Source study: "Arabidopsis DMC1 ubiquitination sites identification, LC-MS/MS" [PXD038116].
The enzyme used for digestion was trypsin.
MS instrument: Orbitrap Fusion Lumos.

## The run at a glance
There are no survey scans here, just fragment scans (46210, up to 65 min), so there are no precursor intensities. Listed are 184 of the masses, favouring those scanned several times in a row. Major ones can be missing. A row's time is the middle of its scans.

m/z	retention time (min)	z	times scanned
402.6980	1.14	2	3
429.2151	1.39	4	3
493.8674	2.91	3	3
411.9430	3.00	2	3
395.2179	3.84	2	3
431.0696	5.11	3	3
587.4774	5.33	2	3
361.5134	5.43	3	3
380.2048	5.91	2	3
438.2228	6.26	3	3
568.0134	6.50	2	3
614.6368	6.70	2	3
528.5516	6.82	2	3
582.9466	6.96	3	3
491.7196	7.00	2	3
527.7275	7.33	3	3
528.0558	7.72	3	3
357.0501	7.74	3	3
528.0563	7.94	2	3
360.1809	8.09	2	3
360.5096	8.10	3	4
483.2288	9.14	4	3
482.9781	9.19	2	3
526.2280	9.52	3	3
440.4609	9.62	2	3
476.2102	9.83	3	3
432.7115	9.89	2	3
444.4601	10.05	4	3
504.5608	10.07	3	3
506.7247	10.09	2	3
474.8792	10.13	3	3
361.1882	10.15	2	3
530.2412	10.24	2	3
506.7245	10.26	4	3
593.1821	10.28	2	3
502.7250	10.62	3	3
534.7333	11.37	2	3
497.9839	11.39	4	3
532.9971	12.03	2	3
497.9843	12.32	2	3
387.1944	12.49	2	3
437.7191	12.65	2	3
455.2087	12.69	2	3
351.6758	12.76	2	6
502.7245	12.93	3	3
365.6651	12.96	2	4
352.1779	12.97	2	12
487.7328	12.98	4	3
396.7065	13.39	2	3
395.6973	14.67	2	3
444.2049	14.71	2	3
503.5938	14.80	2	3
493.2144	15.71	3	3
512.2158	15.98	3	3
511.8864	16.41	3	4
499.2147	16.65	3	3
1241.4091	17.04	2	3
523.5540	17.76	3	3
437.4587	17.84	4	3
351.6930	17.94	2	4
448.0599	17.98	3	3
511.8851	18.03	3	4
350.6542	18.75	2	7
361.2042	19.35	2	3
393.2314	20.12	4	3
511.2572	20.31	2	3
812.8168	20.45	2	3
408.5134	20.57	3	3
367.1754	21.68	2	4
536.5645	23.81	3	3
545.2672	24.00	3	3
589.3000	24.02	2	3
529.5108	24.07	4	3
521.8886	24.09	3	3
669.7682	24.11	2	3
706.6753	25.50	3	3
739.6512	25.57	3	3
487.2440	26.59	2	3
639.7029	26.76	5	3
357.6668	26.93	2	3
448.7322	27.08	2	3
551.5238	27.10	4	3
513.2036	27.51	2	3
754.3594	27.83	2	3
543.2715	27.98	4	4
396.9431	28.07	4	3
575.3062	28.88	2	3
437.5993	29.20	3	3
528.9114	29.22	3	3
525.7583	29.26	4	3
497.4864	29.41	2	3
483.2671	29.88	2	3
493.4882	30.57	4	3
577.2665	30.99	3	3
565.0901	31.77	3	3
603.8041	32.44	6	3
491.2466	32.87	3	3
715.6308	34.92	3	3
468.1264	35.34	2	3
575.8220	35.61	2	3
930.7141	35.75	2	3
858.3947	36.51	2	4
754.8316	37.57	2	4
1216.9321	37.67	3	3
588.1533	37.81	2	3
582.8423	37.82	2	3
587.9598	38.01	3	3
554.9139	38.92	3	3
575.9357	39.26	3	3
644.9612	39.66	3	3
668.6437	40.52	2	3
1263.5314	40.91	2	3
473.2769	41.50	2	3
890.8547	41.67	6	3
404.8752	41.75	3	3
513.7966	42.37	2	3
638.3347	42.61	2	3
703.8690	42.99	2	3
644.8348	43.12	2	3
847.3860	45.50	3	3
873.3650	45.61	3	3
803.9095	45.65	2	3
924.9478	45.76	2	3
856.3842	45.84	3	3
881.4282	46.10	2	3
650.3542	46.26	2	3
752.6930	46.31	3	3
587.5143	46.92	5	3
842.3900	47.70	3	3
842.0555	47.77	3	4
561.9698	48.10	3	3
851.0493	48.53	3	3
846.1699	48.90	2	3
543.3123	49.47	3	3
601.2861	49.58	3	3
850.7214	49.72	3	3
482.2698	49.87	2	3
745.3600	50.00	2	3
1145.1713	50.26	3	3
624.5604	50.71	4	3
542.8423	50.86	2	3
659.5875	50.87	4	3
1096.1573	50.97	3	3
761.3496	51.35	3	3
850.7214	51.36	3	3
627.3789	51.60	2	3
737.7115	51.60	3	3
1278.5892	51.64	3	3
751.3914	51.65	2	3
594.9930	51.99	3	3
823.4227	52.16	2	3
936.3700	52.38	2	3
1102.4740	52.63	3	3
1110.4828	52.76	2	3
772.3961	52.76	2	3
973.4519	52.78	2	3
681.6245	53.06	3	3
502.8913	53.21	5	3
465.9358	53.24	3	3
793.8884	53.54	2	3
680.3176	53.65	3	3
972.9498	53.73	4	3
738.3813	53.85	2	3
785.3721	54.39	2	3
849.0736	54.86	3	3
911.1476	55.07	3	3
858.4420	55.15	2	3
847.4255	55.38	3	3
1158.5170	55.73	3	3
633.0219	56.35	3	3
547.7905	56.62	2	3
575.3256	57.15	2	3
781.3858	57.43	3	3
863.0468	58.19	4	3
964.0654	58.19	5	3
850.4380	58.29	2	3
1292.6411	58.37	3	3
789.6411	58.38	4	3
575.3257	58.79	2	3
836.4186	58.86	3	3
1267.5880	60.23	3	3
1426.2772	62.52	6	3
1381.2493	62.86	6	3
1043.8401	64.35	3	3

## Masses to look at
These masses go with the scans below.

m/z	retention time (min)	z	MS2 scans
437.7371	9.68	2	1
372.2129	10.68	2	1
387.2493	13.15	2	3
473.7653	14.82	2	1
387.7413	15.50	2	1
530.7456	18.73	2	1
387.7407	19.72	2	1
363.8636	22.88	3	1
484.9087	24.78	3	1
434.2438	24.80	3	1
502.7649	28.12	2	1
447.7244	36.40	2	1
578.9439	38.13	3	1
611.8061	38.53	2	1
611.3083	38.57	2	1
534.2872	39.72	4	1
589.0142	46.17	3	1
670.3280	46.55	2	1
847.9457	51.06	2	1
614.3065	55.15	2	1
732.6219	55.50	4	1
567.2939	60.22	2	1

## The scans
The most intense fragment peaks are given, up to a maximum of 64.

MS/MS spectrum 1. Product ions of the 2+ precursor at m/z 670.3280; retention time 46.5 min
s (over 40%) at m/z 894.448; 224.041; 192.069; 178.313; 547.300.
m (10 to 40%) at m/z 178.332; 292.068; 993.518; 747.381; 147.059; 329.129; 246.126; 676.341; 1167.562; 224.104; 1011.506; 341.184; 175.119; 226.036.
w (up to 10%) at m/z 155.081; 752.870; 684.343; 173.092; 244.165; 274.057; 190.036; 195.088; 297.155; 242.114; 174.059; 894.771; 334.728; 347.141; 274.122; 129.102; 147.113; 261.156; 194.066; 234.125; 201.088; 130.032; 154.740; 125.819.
What each peak is: b2-H2O+ = 155.081 | b2+ = 173.092 | y1+ = 175.119 | b3-H2O+ = 329.129 | b3+ = 347.141 | y4+ = 547.300 | y5+ = 676.341 | y6+ = 747.381 | y7+ = 894.448 | y8+ = 993.518 | y9+ = 1167.562
Ranking:
* ATC[+71.0371]VFAEPQFR: 0.99

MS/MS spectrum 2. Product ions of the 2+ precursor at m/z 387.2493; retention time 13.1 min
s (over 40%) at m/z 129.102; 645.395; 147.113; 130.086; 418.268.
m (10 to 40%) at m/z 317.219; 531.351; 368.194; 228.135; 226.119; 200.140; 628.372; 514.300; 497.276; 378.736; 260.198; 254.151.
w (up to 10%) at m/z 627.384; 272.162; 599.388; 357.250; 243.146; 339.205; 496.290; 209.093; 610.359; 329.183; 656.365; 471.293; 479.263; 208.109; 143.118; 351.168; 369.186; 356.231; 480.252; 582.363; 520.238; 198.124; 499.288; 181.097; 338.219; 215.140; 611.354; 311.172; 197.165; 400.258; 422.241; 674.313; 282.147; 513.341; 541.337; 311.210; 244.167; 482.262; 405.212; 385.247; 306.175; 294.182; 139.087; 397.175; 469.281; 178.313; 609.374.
What each peak is: y1-H2O+ = 129.102 | y1-NH3+ = 130.086 | y1+ = 147.113 | internal NL-CO = 200.140 | internal LT = 215.140 | b2-NH3+ = 226.119 | internal NL = 228.135 | b2+ = 243.146 | internal LTG-H2O = 254.151 | y2+ = 260.198 | internal LTG = 272.162 | internal NLT-H2O = 311.172 | y3+ = 317.219 | internal NLT = 329.183 | b3-H2O+ = 338.219 | b3-NH3+ = 339.205 | b3+ = 356.231 | precursor-NH3++ = 378.736 | internal LTGI = 385.247 | y4-H2O+ = 400.258 | y4+ = 418.268 | b5-H2O+ = 496.290 | b5-NH3+ = 497.276 | y5-H2O+ = 513.341 | b5+ = 514.300 | y5+ = 531.351 | a6+ = 599.388 | b6-H2O+ = 609.374 | b6-NH3+ = 610.359 | b6+ = 627.384 | y6-NH3+ = 628.372 | y6+ = 645.395
Ranking:
* KNLTGIK: 0.99

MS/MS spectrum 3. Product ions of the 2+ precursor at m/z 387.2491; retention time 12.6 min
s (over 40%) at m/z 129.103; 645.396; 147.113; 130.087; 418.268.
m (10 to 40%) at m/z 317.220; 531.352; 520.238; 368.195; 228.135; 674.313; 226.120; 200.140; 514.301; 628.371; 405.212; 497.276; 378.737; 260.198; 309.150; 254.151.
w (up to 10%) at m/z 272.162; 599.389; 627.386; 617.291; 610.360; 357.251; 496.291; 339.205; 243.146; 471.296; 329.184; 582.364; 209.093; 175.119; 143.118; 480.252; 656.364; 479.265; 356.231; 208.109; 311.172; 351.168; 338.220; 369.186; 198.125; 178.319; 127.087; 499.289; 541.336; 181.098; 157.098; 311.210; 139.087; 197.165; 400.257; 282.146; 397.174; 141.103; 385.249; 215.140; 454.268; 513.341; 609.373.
Same precursor as scan 2. Recurring here: scan 2's b5+, b6+, y1+, y2+, y3+, y4+, y5+ and y6+.
What each peak is: y1-H2O+ = 129.103 | y1-NH3+ = 130.087 | y1+ = 147.113 | internal NL-CO = 200.140 | internal LT = 215.140 | b2-NH3+ = 226.120 | internal NL = 228.135 | b2+ = 243.146 | internal LTG-H2O = 254.151 | y2+ = 260.198 | internal LTG = 272.162 | internal NLT-H2O = 311.172 | y3+ = 317.220 | internal NLT = 329.184 | b3-H2O+ = 338.220 | b3-NH3+ = 339.205 | b3+ = 356.231 | precursor-NH3++ = 378.737 | internal LTGI = 385.249 | y4-H2O+ = 400.257 | y4+ = 418.268 | b5-H2O+ = 496.291 | b5-NH3+ = 497.276 | y5-H2O+ = 513.341 | b5+ = 514.301 | y5+ = 531.352 | a6+ = 599.389 | b6-H2O+ = 609.373 | b6-NH3+ = 610.360 | b6+ = 627.386 | y6-NH3+ = 628.371 | y6+ = 645.396
Ranking:
* KNLTGIK: 0.99

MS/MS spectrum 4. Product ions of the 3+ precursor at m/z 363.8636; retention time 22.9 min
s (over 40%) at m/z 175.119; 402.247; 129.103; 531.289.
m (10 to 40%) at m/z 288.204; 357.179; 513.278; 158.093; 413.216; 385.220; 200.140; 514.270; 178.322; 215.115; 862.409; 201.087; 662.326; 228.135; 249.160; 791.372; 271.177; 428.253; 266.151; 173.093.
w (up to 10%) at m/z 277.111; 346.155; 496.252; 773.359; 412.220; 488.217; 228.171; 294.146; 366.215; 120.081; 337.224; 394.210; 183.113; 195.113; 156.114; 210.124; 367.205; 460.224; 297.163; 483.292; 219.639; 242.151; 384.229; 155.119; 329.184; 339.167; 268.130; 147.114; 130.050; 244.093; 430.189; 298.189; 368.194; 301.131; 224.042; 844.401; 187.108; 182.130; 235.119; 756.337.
What each peak is: y1-NH3+ = 158.093 | internal AE-CO = 173.093 | y1+ = 175.119 | internal KA = 200.140 | internal AE = 201.087 | internal NL = 228.135 | b2+ = 228.171 | internal EN = 244.093 | y4++ = 266.151 | y2-NH3+ = 271.177 | y2+ = 288.204 | internal KAE = 329.184 | internal ENL-H2O = 339.167 | internal ENL = 357.179 | y3-NH3+ = 385.220 | y3+ = 402.247 | b4+ = 428.253 | internal KAEM = 460.224 | internal MENL = 488.217 | y4-H2O+ = 513.278 | y4+ = 531.289 | y5+ = 662.326 | y6-H2O+ = 773.359 | y6+ = 791.372 | y7-H2O+ = 844.401 | y7+ = 862.409
Ranking:
* VKAEMENLR: 0.99

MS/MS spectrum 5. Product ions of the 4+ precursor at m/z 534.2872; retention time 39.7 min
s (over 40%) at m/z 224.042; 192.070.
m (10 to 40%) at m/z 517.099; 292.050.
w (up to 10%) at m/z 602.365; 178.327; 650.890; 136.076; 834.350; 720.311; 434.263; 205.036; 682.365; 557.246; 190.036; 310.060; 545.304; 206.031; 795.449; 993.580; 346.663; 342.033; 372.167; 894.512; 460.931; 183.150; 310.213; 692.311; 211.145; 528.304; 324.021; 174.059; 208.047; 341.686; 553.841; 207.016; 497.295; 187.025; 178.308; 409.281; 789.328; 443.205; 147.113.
What each peak is: immonium Y = 136.076 | y1+ = 147.113 | y6++ = 341.686 | b3+ = 372.167 | y12+++ = 434.263 | b4+ = 443.205 | y9++ = 497.295 | y5+ = 545.304 | y10++ = 553.841 | b6+ = 557.246 | y11++ = 602.365 | y12++ = 650.890 | y6+ = 682.365 | a7+ = 692.311 | b7+ = 720.311 | y7+ = 795.449 | b8+ = 834.350 | y8+ = 894.512 | y9+ = 993.580
Ranking:
* YAHAGGYNPPIVVIHGNQVK: 0.99

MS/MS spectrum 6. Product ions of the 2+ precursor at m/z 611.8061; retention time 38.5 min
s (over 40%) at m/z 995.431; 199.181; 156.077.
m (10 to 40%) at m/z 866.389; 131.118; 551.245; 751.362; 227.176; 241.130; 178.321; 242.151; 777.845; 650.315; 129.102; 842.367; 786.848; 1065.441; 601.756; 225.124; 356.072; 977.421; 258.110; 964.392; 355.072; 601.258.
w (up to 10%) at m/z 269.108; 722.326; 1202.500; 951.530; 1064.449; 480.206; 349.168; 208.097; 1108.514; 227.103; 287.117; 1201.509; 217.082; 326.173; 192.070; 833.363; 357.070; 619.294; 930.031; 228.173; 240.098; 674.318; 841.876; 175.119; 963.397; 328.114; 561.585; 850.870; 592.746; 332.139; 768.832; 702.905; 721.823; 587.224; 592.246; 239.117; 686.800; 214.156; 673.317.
What each peak is: y1+ = 175.119 | a2+ = 199.181 | internal DT = 217.082 | b2+ = 227.176 | y2-NH3+ = 332.139 | y2+ = 349.168 | y3+ = 480.206 | y4+ = 551.245 | y5+ = 650.315 | y6+ = 751.362 | y7+ = 866.389 | y8-H2O+ = 977.421 | y8+ = 995.431 | y9+ = 1108.514
Ranking:
* LIEDTVAMC[+71.0371]R as its M+1 isotope: 0.99

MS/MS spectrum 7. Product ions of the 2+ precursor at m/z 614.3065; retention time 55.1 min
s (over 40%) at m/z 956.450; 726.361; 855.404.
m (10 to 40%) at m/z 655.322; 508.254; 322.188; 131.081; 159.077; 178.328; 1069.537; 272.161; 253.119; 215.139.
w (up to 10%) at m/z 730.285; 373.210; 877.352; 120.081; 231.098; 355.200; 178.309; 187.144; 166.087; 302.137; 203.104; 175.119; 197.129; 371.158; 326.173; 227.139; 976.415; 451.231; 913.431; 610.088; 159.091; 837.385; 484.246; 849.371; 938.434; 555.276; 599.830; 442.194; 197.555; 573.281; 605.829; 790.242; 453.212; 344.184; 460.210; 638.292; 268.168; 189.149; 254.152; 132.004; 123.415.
What each peak is: immonium F = 120.081 | a2+ = 131.081 | b2+ = 159.077 | y1+ = 175.119 | internal IT-CO = 187.144 | internal IT-H2O = 197.129 | internal TE-CO = 203.104 | internal IT = 215.139 | internal TE = 231.098 | b3-H2O+ = 254.152 | b3+ = 272.161 | internal TEA = 302.137 | y2+ = 322.188 | internal ITE-H2O = 326.173 | internal ITE = 344.184 | b4-H2O+ = 355.200 | b4+ = 373.210 | y3+ = 451.231 | b5-H2O+ = 484.246 | y4+ = 508.254 | b6-H2O+ = 555.276 | y5-NH3+ = 638.292 | y5+ = 655.322 | y6+ = 726.361 | y7-H2O+ = 837.385 | y7+ = 855.404 | y8-H2O+ = 938.434 | y8+ = 956.450 | y9+ = 1069.537
Ranking:
* SAITEAFGEFR: 0.99

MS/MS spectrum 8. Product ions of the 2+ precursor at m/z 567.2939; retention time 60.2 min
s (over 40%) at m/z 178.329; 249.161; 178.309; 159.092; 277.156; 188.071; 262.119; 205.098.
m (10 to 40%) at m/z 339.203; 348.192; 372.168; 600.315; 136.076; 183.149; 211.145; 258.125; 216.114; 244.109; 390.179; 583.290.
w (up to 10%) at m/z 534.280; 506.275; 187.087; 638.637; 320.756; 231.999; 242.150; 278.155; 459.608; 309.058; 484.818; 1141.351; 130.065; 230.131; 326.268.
What each peak is: immonium Y = 136.076 | immonium W = 159.092 | internal PL-CO = 183.149 | y1-H2O+ = 187.087 | y1+ = 205.098 | internal PL = 211.145 | internal AW-CO = 230.131 | internal LQ = 242.150 | y2-H2O+ = 244.109 | a2+ = 249.161 | internal AW = 258.125 | y2+ = 262.119 | b2+ = 277.156 | internal PLQ = 339.203 | b3+ = 348.192 | y3-H2O+ = 372.168 | y3+ = 390.179 | y5-NH3+ = 583.290 | y5+ = 600.315
Ranking:
* YIAWPLQGW: 0.99

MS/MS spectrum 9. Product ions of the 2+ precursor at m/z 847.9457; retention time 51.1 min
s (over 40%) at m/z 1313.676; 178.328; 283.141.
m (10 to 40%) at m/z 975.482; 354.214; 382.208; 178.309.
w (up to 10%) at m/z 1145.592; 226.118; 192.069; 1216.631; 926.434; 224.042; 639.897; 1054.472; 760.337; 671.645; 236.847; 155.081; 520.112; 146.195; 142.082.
What each peak is: b2+ = 155.081 | internal PQ = 226.118 | b3+ = 283.141 | a4+ = 354.214 | b4+ = 382.208 | y8+ = 975.482 | y10+ = 1145.592 | y11+ = 1216.631 | y12+ = 1313.676
Ranking:
* GPQVPAGLPMTEEQLK: 0.90

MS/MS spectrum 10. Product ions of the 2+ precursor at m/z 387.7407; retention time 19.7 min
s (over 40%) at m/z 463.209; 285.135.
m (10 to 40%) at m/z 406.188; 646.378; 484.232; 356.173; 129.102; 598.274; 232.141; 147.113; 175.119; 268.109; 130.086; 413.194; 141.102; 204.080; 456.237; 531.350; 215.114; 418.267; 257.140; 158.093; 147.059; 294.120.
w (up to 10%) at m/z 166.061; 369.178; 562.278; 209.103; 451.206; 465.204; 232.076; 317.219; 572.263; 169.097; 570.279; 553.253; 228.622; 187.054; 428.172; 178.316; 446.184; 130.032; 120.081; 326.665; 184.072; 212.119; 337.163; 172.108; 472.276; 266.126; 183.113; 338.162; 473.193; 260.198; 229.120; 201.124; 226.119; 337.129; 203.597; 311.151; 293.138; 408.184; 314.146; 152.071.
Relative to scan 2, the neutral mass is about 0.98 Da heavier. The peaks in common include that scan's y1+, y2+, y3+, y4+ and y5+. Moved by the same mass: that scan's y6+ to 646.378.
What each peak is: y1-H2O+ = 129.102 | y1-NH3+ = 130.086 | y1+ = 147.113 | y4-NH3++ = 201.124 | b2-H2O+ = 226.119 | y2+ = 260.198 | y3+ = 317.219 | y4+ = 418.267 | y5+ = 531.350 | y6+ = 646.378
Ranking:
* KN[+0.9840]LTGIK: 0.90

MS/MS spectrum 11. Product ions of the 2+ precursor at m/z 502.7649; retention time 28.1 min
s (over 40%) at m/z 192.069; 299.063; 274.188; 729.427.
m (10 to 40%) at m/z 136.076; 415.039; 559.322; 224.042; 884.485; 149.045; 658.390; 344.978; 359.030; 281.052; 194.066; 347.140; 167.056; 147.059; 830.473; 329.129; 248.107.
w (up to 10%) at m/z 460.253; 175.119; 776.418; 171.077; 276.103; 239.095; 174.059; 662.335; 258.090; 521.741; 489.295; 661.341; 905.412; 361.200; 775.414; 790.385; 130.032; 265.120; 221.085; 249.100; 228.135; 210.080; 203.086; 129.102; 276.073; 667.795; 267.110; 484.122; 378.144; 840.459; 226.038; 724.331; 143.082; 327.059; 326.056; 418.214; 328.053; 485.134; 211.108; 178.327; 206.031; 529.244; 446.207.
What each peak is: a1+ = 147.059 | y1+ = 175.119 | a2+ = 248.107 | b2-H2O+ = 258.090 | y2+ = 274.188 | b2+ = 276.103 | b3-H2O+ = 329.129 | b3+ = 347.140 | a4+ = 418.214 | b4+ = 446.207 | y4+ = 460.253 | y5+ = 559.322 | y6+ = 658.390 | y7+ = 729.427 | y8+ = 830.473
Ranking:
* C[+71.0371]TAVVADVR: 0.99

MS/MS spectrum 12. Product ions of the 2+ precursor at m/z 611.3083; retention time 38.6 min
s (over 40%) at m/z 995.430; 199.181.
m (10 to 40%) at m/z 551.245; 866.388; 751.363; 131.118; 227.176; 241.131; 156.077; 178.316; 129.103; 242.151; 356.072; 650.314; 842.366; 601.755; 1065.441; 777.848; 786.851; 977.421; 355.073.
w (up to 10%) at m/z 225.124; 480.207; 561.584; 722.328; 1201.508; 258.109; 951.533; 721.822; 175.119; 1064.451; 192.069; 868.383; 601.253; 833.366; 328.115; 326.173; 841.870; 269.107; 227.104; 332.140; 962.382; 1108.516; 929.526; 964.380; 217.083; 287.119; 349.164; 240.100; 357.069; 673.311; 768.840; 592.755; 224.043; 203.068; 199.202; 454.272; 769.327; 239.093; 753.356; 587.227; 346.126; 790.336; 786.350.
What each peak is: y1+ = 175.119 | a2+ = 199.181 | internal DT = 217.083 | b2+ = 227.176 | internal EDT-H2O = 328.115 | y2-NH3+ = 332.140 | internal EDT = 346.126 | y2+ = 349.164 | y3+ = 480.207 | y4+ = 551.245 | y5+ = 650.314 | y6+ = 751.363 | y7+ = 866.388 | y8-H2O+ = 977.421 | y8+ = 995.430 | y9+ = 1108.516
Ranking:
* LIEDTVAMC[+71.0371]R: 0.90

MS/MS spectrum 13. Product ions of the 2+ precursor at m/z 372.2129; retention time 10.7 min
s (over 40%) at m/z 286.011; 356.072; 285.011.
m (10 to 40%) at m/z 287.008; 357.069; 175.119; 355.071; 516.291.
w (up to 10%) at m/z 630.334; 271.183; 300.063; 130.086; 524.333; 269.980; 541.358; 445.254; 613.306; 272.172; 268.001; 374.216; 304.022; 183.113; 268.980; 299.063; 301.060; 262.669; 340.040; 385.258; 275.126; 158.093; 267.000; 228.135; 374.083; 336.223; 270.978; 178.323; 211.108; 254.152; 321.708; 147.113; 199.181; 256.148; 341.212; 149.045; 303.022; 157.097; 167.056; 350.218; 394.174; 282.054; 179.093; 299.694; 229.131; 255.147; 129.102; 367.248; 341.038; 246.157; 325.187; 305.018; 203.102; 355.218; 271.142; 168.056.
What each peak is: y1-NH3+ = 158.093 | y1+ = 175.119 | b2-NH3+ = 211.108 | b2+ = 228.135 | y2-NH3+ = 229.131 | y2+ = 246.157 | y3+ = 374.216 | y4+ = 445.254 | y5+ = 516.291 | y6-NH3+ = 613.306 | y6+ = 630.334
Ranking:
* LNAAQAR: 0.90

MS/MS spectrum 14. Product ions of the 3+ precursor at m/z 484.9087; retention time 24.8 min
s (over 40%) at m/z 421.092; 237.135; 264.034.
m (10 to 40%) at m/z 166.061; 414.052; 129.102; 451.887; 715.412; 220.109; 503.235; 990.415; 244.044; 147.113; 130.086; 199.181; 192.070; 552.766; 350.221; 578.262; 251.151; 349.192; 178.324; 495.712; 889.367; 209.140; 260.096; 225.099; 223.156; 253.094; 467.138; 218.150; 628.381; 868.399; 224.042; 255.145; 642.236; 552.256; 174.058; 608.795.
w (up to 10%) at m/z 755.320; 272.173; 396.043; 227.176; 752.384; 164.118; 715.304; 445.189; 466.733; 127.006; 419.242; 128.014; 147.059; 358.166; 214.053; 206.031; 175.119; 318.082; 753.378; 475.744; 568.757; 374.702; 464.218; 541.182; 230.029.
What each peak is: y1-H2O+ = 129.102 | y1-NH3+ = 130.086 | y1+ = 147.113 | a2+ = 209.140 | y2+ = 218.150 | b2+ = 237.135 | y3+ = 349.192 | b3+ = 350.221 | y6++ = 358.166 | y7++ = 445.189 | y11+++ = 451.887 | y4+ = 464.218 | y8++ = 495.712 | internal C[+71.0371]HND = 541.182 | y9++ = 552.256 | b9++ = 552.766 | y5+ = 578.262 | y10++ = 608.795 | y7+ = 889.367 | y8+ = 990.415
Ranking:
* VHLITC[+71.0371]HNDMAK: 0.99

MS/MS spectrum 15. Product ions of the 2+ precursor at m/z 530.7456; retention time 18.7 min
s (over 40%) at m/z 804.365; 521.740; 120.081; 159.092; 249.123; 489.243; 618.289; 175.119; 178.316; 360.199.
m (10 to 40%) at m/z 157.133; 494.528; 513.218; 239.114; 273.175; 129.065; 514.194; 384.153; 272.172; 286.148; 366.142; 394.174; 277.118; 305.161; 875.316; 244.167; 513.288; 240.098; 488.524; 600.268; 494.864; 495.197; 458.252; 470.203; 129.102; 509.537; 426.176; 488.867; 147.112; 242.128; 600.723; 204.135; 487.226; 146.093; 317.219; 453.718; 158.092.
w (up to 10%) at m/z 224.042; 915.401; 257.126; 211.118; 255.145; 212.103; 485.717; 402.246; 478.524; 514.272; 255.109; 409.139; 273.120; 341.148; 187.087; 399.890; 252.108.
What each peak is: y1-NH3+ = 158.092 | immonium W = 159.092 | y1+ = 175.119 | b2-H2O+ = 239.114 | b2-NH3+ = 240.098 | b2+ = 257.126 | y2-NH3+ = 286.148 | y3+ = 360.199 | y6-NH3++ = 394.174 | b3-NH3+ = 426.176 | y4+ = 489.243 | precursor-H2O++ = 521.740 | y5-H2O+ = 600.268 | y5+ = 618.289 | y6+ = 804.365 | y7-NH3+ = 915.401
Ranking:
* QQWEEGQR: 0.99

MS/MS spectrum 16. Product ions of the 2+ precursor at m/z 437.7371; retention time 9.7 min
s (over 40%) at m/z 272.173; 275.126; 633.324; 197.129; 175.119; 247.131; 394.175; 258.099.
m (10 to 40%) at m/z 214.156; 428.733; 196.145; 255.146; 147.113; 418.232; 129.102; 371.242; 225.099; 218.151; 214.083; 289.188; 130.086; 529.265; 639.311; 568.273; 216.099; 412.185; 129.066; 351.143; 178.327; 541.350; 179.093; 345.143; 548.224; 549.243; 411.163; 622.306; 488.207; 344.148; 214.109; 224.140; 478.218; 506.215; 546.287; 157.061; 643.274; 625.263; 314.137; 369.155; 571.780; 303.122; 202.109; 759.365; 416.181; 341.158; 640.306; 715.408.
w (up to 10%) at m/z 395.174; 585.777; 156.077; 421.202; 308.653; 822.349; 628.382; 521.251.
What each peak is: y1-H2O+ = 129.102 | y1-NH3+ = 130.086 | y1+ = 147.113 | a2+ = 214.156 | y2+ = 218.151 | b2-H2O+ = 224.140 | y3+ = 289.188 | y6-NH3++ = 308.653 | internal SQE = 345.143 | internal SQEA = 416.181 | y4+ = 418.232 | precursor-H2O++ = 428.733 | y5-NH3+ = 529.265 | y5+ = 546.287 | b5-H2O+ = 568.273 | y6+ = 633.324 | b6-H2O+ = 639.311
Ranking:
* QISQEAAK: 0.99

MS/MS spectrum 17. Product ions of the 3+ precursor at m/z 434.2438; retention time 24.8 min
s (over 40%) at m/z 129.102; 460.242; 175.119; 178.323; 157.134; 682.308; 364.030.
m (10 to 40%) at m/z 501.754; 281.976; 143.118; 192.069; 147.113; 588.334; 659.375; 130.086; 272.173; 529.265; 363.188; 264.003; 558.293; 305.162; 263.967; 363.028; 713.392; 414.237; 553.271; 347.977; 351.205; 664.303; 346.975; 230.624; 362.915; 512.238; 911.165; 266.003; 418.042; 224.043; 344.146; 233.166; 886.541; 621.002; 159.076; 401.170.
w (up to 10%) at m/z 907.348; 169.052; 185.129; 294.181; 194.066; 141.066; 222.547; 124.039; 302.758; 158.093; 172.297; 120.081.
What each peak is: y1-H2O+ = 129.102 | y1-NH3+ = 130.086 | y1+ = 147.113 | y4++ = 230.624 | internal LDD = 344.146 | y3+ = 363.188 | internal GLDD = 401.170 | b4+ = 414.237 | y4+ = 460.242 | y9++ = 501.754 | b5-NH3+ = 512.238 | b5+ = 529.265 | y10++ = 558.293 | y5+ = 588.334 | y6+ = 659.375 | b7+ = 713.392
Ranking:
* KGLDDLAKPSEK: 0.99

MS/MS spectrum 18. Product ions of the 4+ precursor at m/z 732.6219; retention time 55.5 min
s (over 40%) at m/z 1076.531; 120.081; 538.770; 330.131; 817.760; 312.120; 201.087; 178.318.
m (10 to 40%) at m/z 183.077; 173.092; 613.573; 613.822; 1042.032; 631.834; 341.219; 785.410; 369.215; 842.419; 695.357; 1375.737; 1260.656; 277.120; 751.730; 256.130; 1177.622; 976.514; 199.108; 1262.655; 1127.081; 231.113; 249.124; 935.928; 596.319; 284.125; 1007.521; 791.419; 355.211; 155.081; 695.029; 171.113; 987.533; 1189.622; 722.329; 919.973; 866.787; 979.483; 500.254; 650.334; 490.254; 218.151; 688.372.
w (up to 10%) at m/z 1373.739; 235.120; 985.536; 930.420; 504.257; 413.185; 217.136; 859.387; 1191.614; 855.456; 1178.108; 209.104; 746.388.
What each peak is: immonium F = 120.081 | internal GI = 171.113 | a2+ = 173.092 | b2-H2O+ = 183.077 | internal PT = 199.108 | b2+ = 201.087 | internal HA = 209.104 | y2+ = 218.151 | internal PH = 235.120 | internal EF-CO = 249.124 | internal PTG = 256.130 | internal EF = 277.120 | b3-H2O+ = 312.120 | b3+ = 330.131 | y3+ = 355.211 | internal PTGI = 369.215 | internal PTGIM = 500.254 | y9++ = 538.770 | y18+++ = 695.029 | internal PHC[+71.0371]EAI = 722.329 | y20+++ = 751.730 | y21+++ = 785.410 | y14++ = 791.419 | y22+++ = 817.760 | y7+ = 842.419 | y15++ = 855.456 | y23+++ = 866.787 | y16++ = 919.973 | y17++ = 976.514 | y8+ = 979.483 | y18++ = 1042.032 | y9+ = 1076.531 | y20++ = 1127.081 | y21++ = 1177.622 | y10+ = 1189.622 | y11+ = 1260.656 | y12+ = 1373.739
Ranking:
* EAEFPTGIMLEQHAIAIPHC[+71.0371]EAIHAK: 0.99

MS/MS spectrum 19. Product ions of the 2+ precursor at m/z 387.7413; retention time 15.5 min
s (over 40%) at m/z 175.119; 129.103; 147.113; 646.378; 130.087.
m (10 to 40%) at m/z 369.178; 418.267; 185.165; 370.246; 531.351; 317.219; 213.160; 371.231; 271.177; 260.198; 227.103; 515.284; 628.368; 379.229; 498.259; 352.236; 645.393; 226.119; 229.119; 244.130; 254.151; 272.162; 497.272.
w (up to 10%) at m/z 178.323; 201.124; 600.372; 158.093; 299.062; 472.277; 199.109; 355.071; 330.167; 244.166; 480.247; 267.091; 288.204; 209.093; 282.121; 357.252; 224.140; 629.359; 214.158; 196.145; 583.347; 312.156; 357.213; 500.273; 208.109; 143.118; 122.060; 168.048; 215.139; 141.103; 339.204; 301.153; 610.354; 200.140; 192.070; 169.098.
Same precursor as scan 10, but 4 min earlier. Recurring here: scan 10's y1+, y2+, y3+, y4+, y5+ and y6+.
What each peak is: y1-H2O+ = 129.103 | y1-NH3+ = 130.087 | y1+ = 147.113 | y4-NH3++ = 201.124 | internal LT = 215.139 | b2-H2O+ = 226.119 | b2-NH3+ = 227.103 | internal N[+0.9840]L = 229.119 | b2+ = 244.130 | internal LTG-H2O = 254.151 | y2+ = 260.198 | internal LTG = 272.162 | internal N[+0.9840]LT-H2O = 312.156 | y3+ = 317.219 | internal N[+0.9840]LT = 330.167 | b3-H2O+ = 339.204 | b3+ = 357.213 | precursor-NH3++ = 379.229 | y4+ = 418.267 | b5-H2O+ = 497.272 | b5-NH3+ = 498.259 | b5+ = 515.284 | y5+ = 531.351 | a6+ = 600.372 | b6-H2O+ = 610.354 | b6+ = 628.368 | y6+ = 646.378
Ranking:
* KN[+0.9840]LTGIK: 0.99

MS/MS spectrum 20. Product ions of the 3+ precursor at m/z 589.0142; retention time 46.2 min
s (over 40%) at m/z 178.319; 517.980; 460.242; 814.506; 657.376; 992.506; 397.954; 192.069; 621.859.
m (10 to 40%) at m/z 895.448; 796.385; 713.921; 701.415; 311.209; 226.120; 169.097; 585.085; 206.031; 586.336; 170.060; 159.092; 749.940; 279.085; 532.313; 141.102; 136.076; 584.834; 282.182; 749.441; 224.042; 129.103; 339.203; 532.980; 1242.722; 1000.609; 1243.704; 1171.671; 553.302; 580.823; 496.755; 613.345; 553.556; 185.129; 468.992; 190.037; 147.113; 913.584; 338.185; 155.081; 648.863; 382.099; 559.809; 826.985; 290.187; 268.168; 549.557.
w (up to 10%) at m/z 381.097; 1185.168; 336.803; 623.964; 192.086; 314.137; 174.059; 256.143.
What each peak is: y1-H2O+ = 129.103 | y1+ = 147.113 | internal GPA = 226.120 | b3+ = 268.168 | internal PAL = 282.182 | a4+ = 311.209 | internal PSE = 314.137 | b4+ = 339.203 | y4+ = 460.242 | y16+++ = 532.313 | y11++ = 586.336 | y12-NH3++ = 613.345 | y12++ = 621.859 | y13-NH3++ = 648.863 | y13++ = 657.376 | y6+ = 701.415 | y14++ = 713.921 | y15++ = 749.441 | y15++ 13C = 749.940 | y7+ = 814.506 | y8+ = 913.584 | y9+ = 1000.609 | y11+ = 1171.671 | y12+ = 1242.722
Ranking:
* LGPALAAGNSVILKPSEK: 0.99

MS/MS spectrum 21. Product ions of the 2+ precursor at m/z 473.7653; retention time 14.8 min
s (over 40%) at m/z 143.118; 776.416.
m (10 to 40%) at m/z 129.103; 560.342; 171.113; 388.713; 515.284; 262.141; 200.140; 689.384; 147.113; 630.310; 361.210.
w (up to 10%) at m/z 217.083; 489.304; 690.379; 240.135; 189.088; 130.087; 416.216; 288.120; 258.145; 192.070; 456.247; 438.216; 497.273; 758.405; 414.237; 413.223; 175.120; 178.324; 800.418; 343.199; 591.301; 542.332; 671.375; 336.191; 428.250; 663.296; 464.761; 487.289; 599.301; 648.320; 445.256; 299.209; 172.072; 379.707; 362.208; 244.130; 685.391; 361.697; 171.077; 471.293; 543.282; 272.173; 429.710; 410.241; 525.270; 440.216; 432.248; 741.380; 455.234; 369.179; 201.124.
What each peak is: y1-H2O+ = 129.103 | y1-NH3+ = 130.087 | a2+ = 143.118 | y1+ = 147.113 | b2+ = 171.113 | internal SE-CO = 189.088 | internal AK = 200.140 | internal LS = 201.124 | internal SE = 217.083 | b3-H2O+ = 240.135 | y2-H2O+ = 244.130 | b3+ = 258.145 | y2+ = 262.141 | internal SEA = 288.120 | internal AKV = 299.209 | y6-H2O++ = 336.191 | b7++ = 343.199 | y3+ = 361.210 | b4-H2O+ = 369.179 | y7-H2O++ = 379.707 | y7++ = 388.713 | internal AKVD = 414.237 | internal SEAK = 416.216 | internal EAKV = 428.250 | b5-H2O+ = 440.216 | y8++ = 445.256 | precursor-H2O++ = 464.761 | y4-H2O+ = 471.293 | y4+ = 489.304 | y5-H2O+ = 542.332 | y5+ = 560.342 | y6-H2O+ = 671.375 | b7+ = 685.391 | y6+ = 689.384 | y7-H2O+ = 758.405 | y7+ = 776.416 | b8+ = 800.418
Ranking:
* GLSEAKVDK: 0.99

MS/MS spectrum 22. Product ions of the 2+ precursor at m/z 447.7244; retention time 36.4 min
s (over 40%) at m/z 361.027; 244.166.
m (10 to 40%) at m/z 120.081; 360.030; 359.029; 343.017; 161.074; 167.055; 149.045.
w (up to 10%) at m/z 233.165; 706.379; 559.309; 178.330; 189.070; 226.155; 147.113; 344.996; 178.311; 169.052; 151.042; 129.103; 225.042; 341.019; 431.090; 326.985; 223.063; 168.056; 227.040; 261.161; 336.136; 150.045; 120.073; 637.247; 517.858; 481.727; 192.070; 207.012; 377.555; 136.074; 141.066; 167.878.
What each peak is: immonium F = 120.081 | y1-H2O+ = 129.103 | y1+ = 147.113 | a2+ = 161.074 | b2+ = 189.070 | y2-H2O+ = 226.155 | y2+ = 244.166 | b3+ = 336.136 | y5+ = 559.309 | y6+ = 706.379
Ranking:
* GMFISDPK: 0.95

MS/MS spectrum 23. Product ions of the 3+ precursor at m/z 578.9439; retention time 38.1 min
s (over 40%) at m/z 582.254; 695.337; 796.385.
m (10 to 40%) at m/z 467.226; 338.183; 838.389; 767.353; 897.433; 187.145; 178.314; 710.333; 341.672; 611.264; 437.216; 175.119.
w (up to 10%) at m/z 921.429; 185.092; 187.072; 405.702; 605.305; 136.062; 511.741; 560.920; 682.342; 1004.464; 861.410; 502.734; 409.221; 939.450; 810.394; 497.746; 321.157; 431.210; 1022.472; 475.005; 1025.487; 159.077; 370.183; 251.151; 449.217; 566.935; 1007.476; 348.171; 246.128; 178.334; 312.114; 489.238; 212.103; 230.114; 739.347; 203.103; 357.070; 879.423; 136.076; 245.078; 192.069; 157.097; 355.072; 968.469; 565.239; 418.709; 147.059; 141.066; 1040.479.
What each peak is: immonium Y = 136.076 | internal VG = 157.097 | a2+ = 159.077 | y1+ = 175.119 | internal TT-H2O = 185.092 | b2+ = 187.072 | internal TT = 203.103 | internal GAT-H2O = 212.103 | internal GAT = 230.114 | internal DE = 245.078 | internal LH = 251.151 | internal HC[+71.0371] = 312.114 | y2-NH3+ = 321.157 | y2+ = 338.183 | y5++ = 348.171 | a4+ = 409.221 | b4+ = 437.216 | y7++ = 449.217 | y3+ = 467.226 | b10-H2O++ = 511.741 | y4+ = 582.254 | b5+ = 611.264 | y5+ = 695.337 | b6+ = 710.333 | b7+ = 767.353 | y6+ = 796.385 | a8+ = 810.394 | b8+ = 838.389 | y7-H2O+ = 879.423 | y7+ = 897.433 | b9-H2O+ = 921.429 | y8+ = 968.469 | y9-H2O+ = 1007.476 | b10-H2O+ = 1022.472 | y9+ = 1025.487 | b10+ = 1040.479
Ranking:
* GELHC[+71.0371]VGATTLDEYR: 0.99

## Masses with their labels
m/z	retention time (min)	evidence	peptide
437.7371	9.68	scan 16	QISQEAAK
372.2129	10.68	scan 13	LNAAQAR
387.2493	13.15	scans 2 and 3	KNLTGIK
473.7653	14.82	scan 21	GLSEAKVDK
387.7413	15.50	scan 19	KN[+0.9840]LTGIK
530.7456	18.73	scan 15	QQWEEGQR
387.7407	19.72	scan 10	KN[+0.9840]LTGIK
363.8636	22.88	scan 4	VKAEMENLR
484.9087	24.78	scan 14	VHLITC[+71.0371]HNDMAK
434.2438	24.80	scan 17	KGLDDLAKPSEK
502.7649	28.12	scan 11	C[+71.0371]TAVVADVR
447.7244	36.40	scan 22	GMFISDPK
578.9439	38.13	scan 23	GELHC[+71.0371]VGATTLDEYR
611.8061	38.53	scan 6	LIEDTVAMC[+71.0371]R as its M+1 isotope
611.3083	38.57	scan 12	LIEDTVAMC[+71.0371]R
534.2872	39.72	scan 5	YAHAGGYNPPIVVIHGNQVK
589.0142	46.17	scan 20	LGPALAAGNSVILKPSEK
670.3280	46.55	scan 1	ATC[+71.0371]VFAEPQFR
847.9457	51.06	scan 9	GPQVPAGLPMTEEQLK
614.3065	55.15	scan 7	SAITEAFGEFR
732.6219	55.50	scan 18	EAEFPTGIMLEQHAIAIPHC[+71.0371]EAIHAK
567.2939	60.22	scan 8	YIAWPLQGW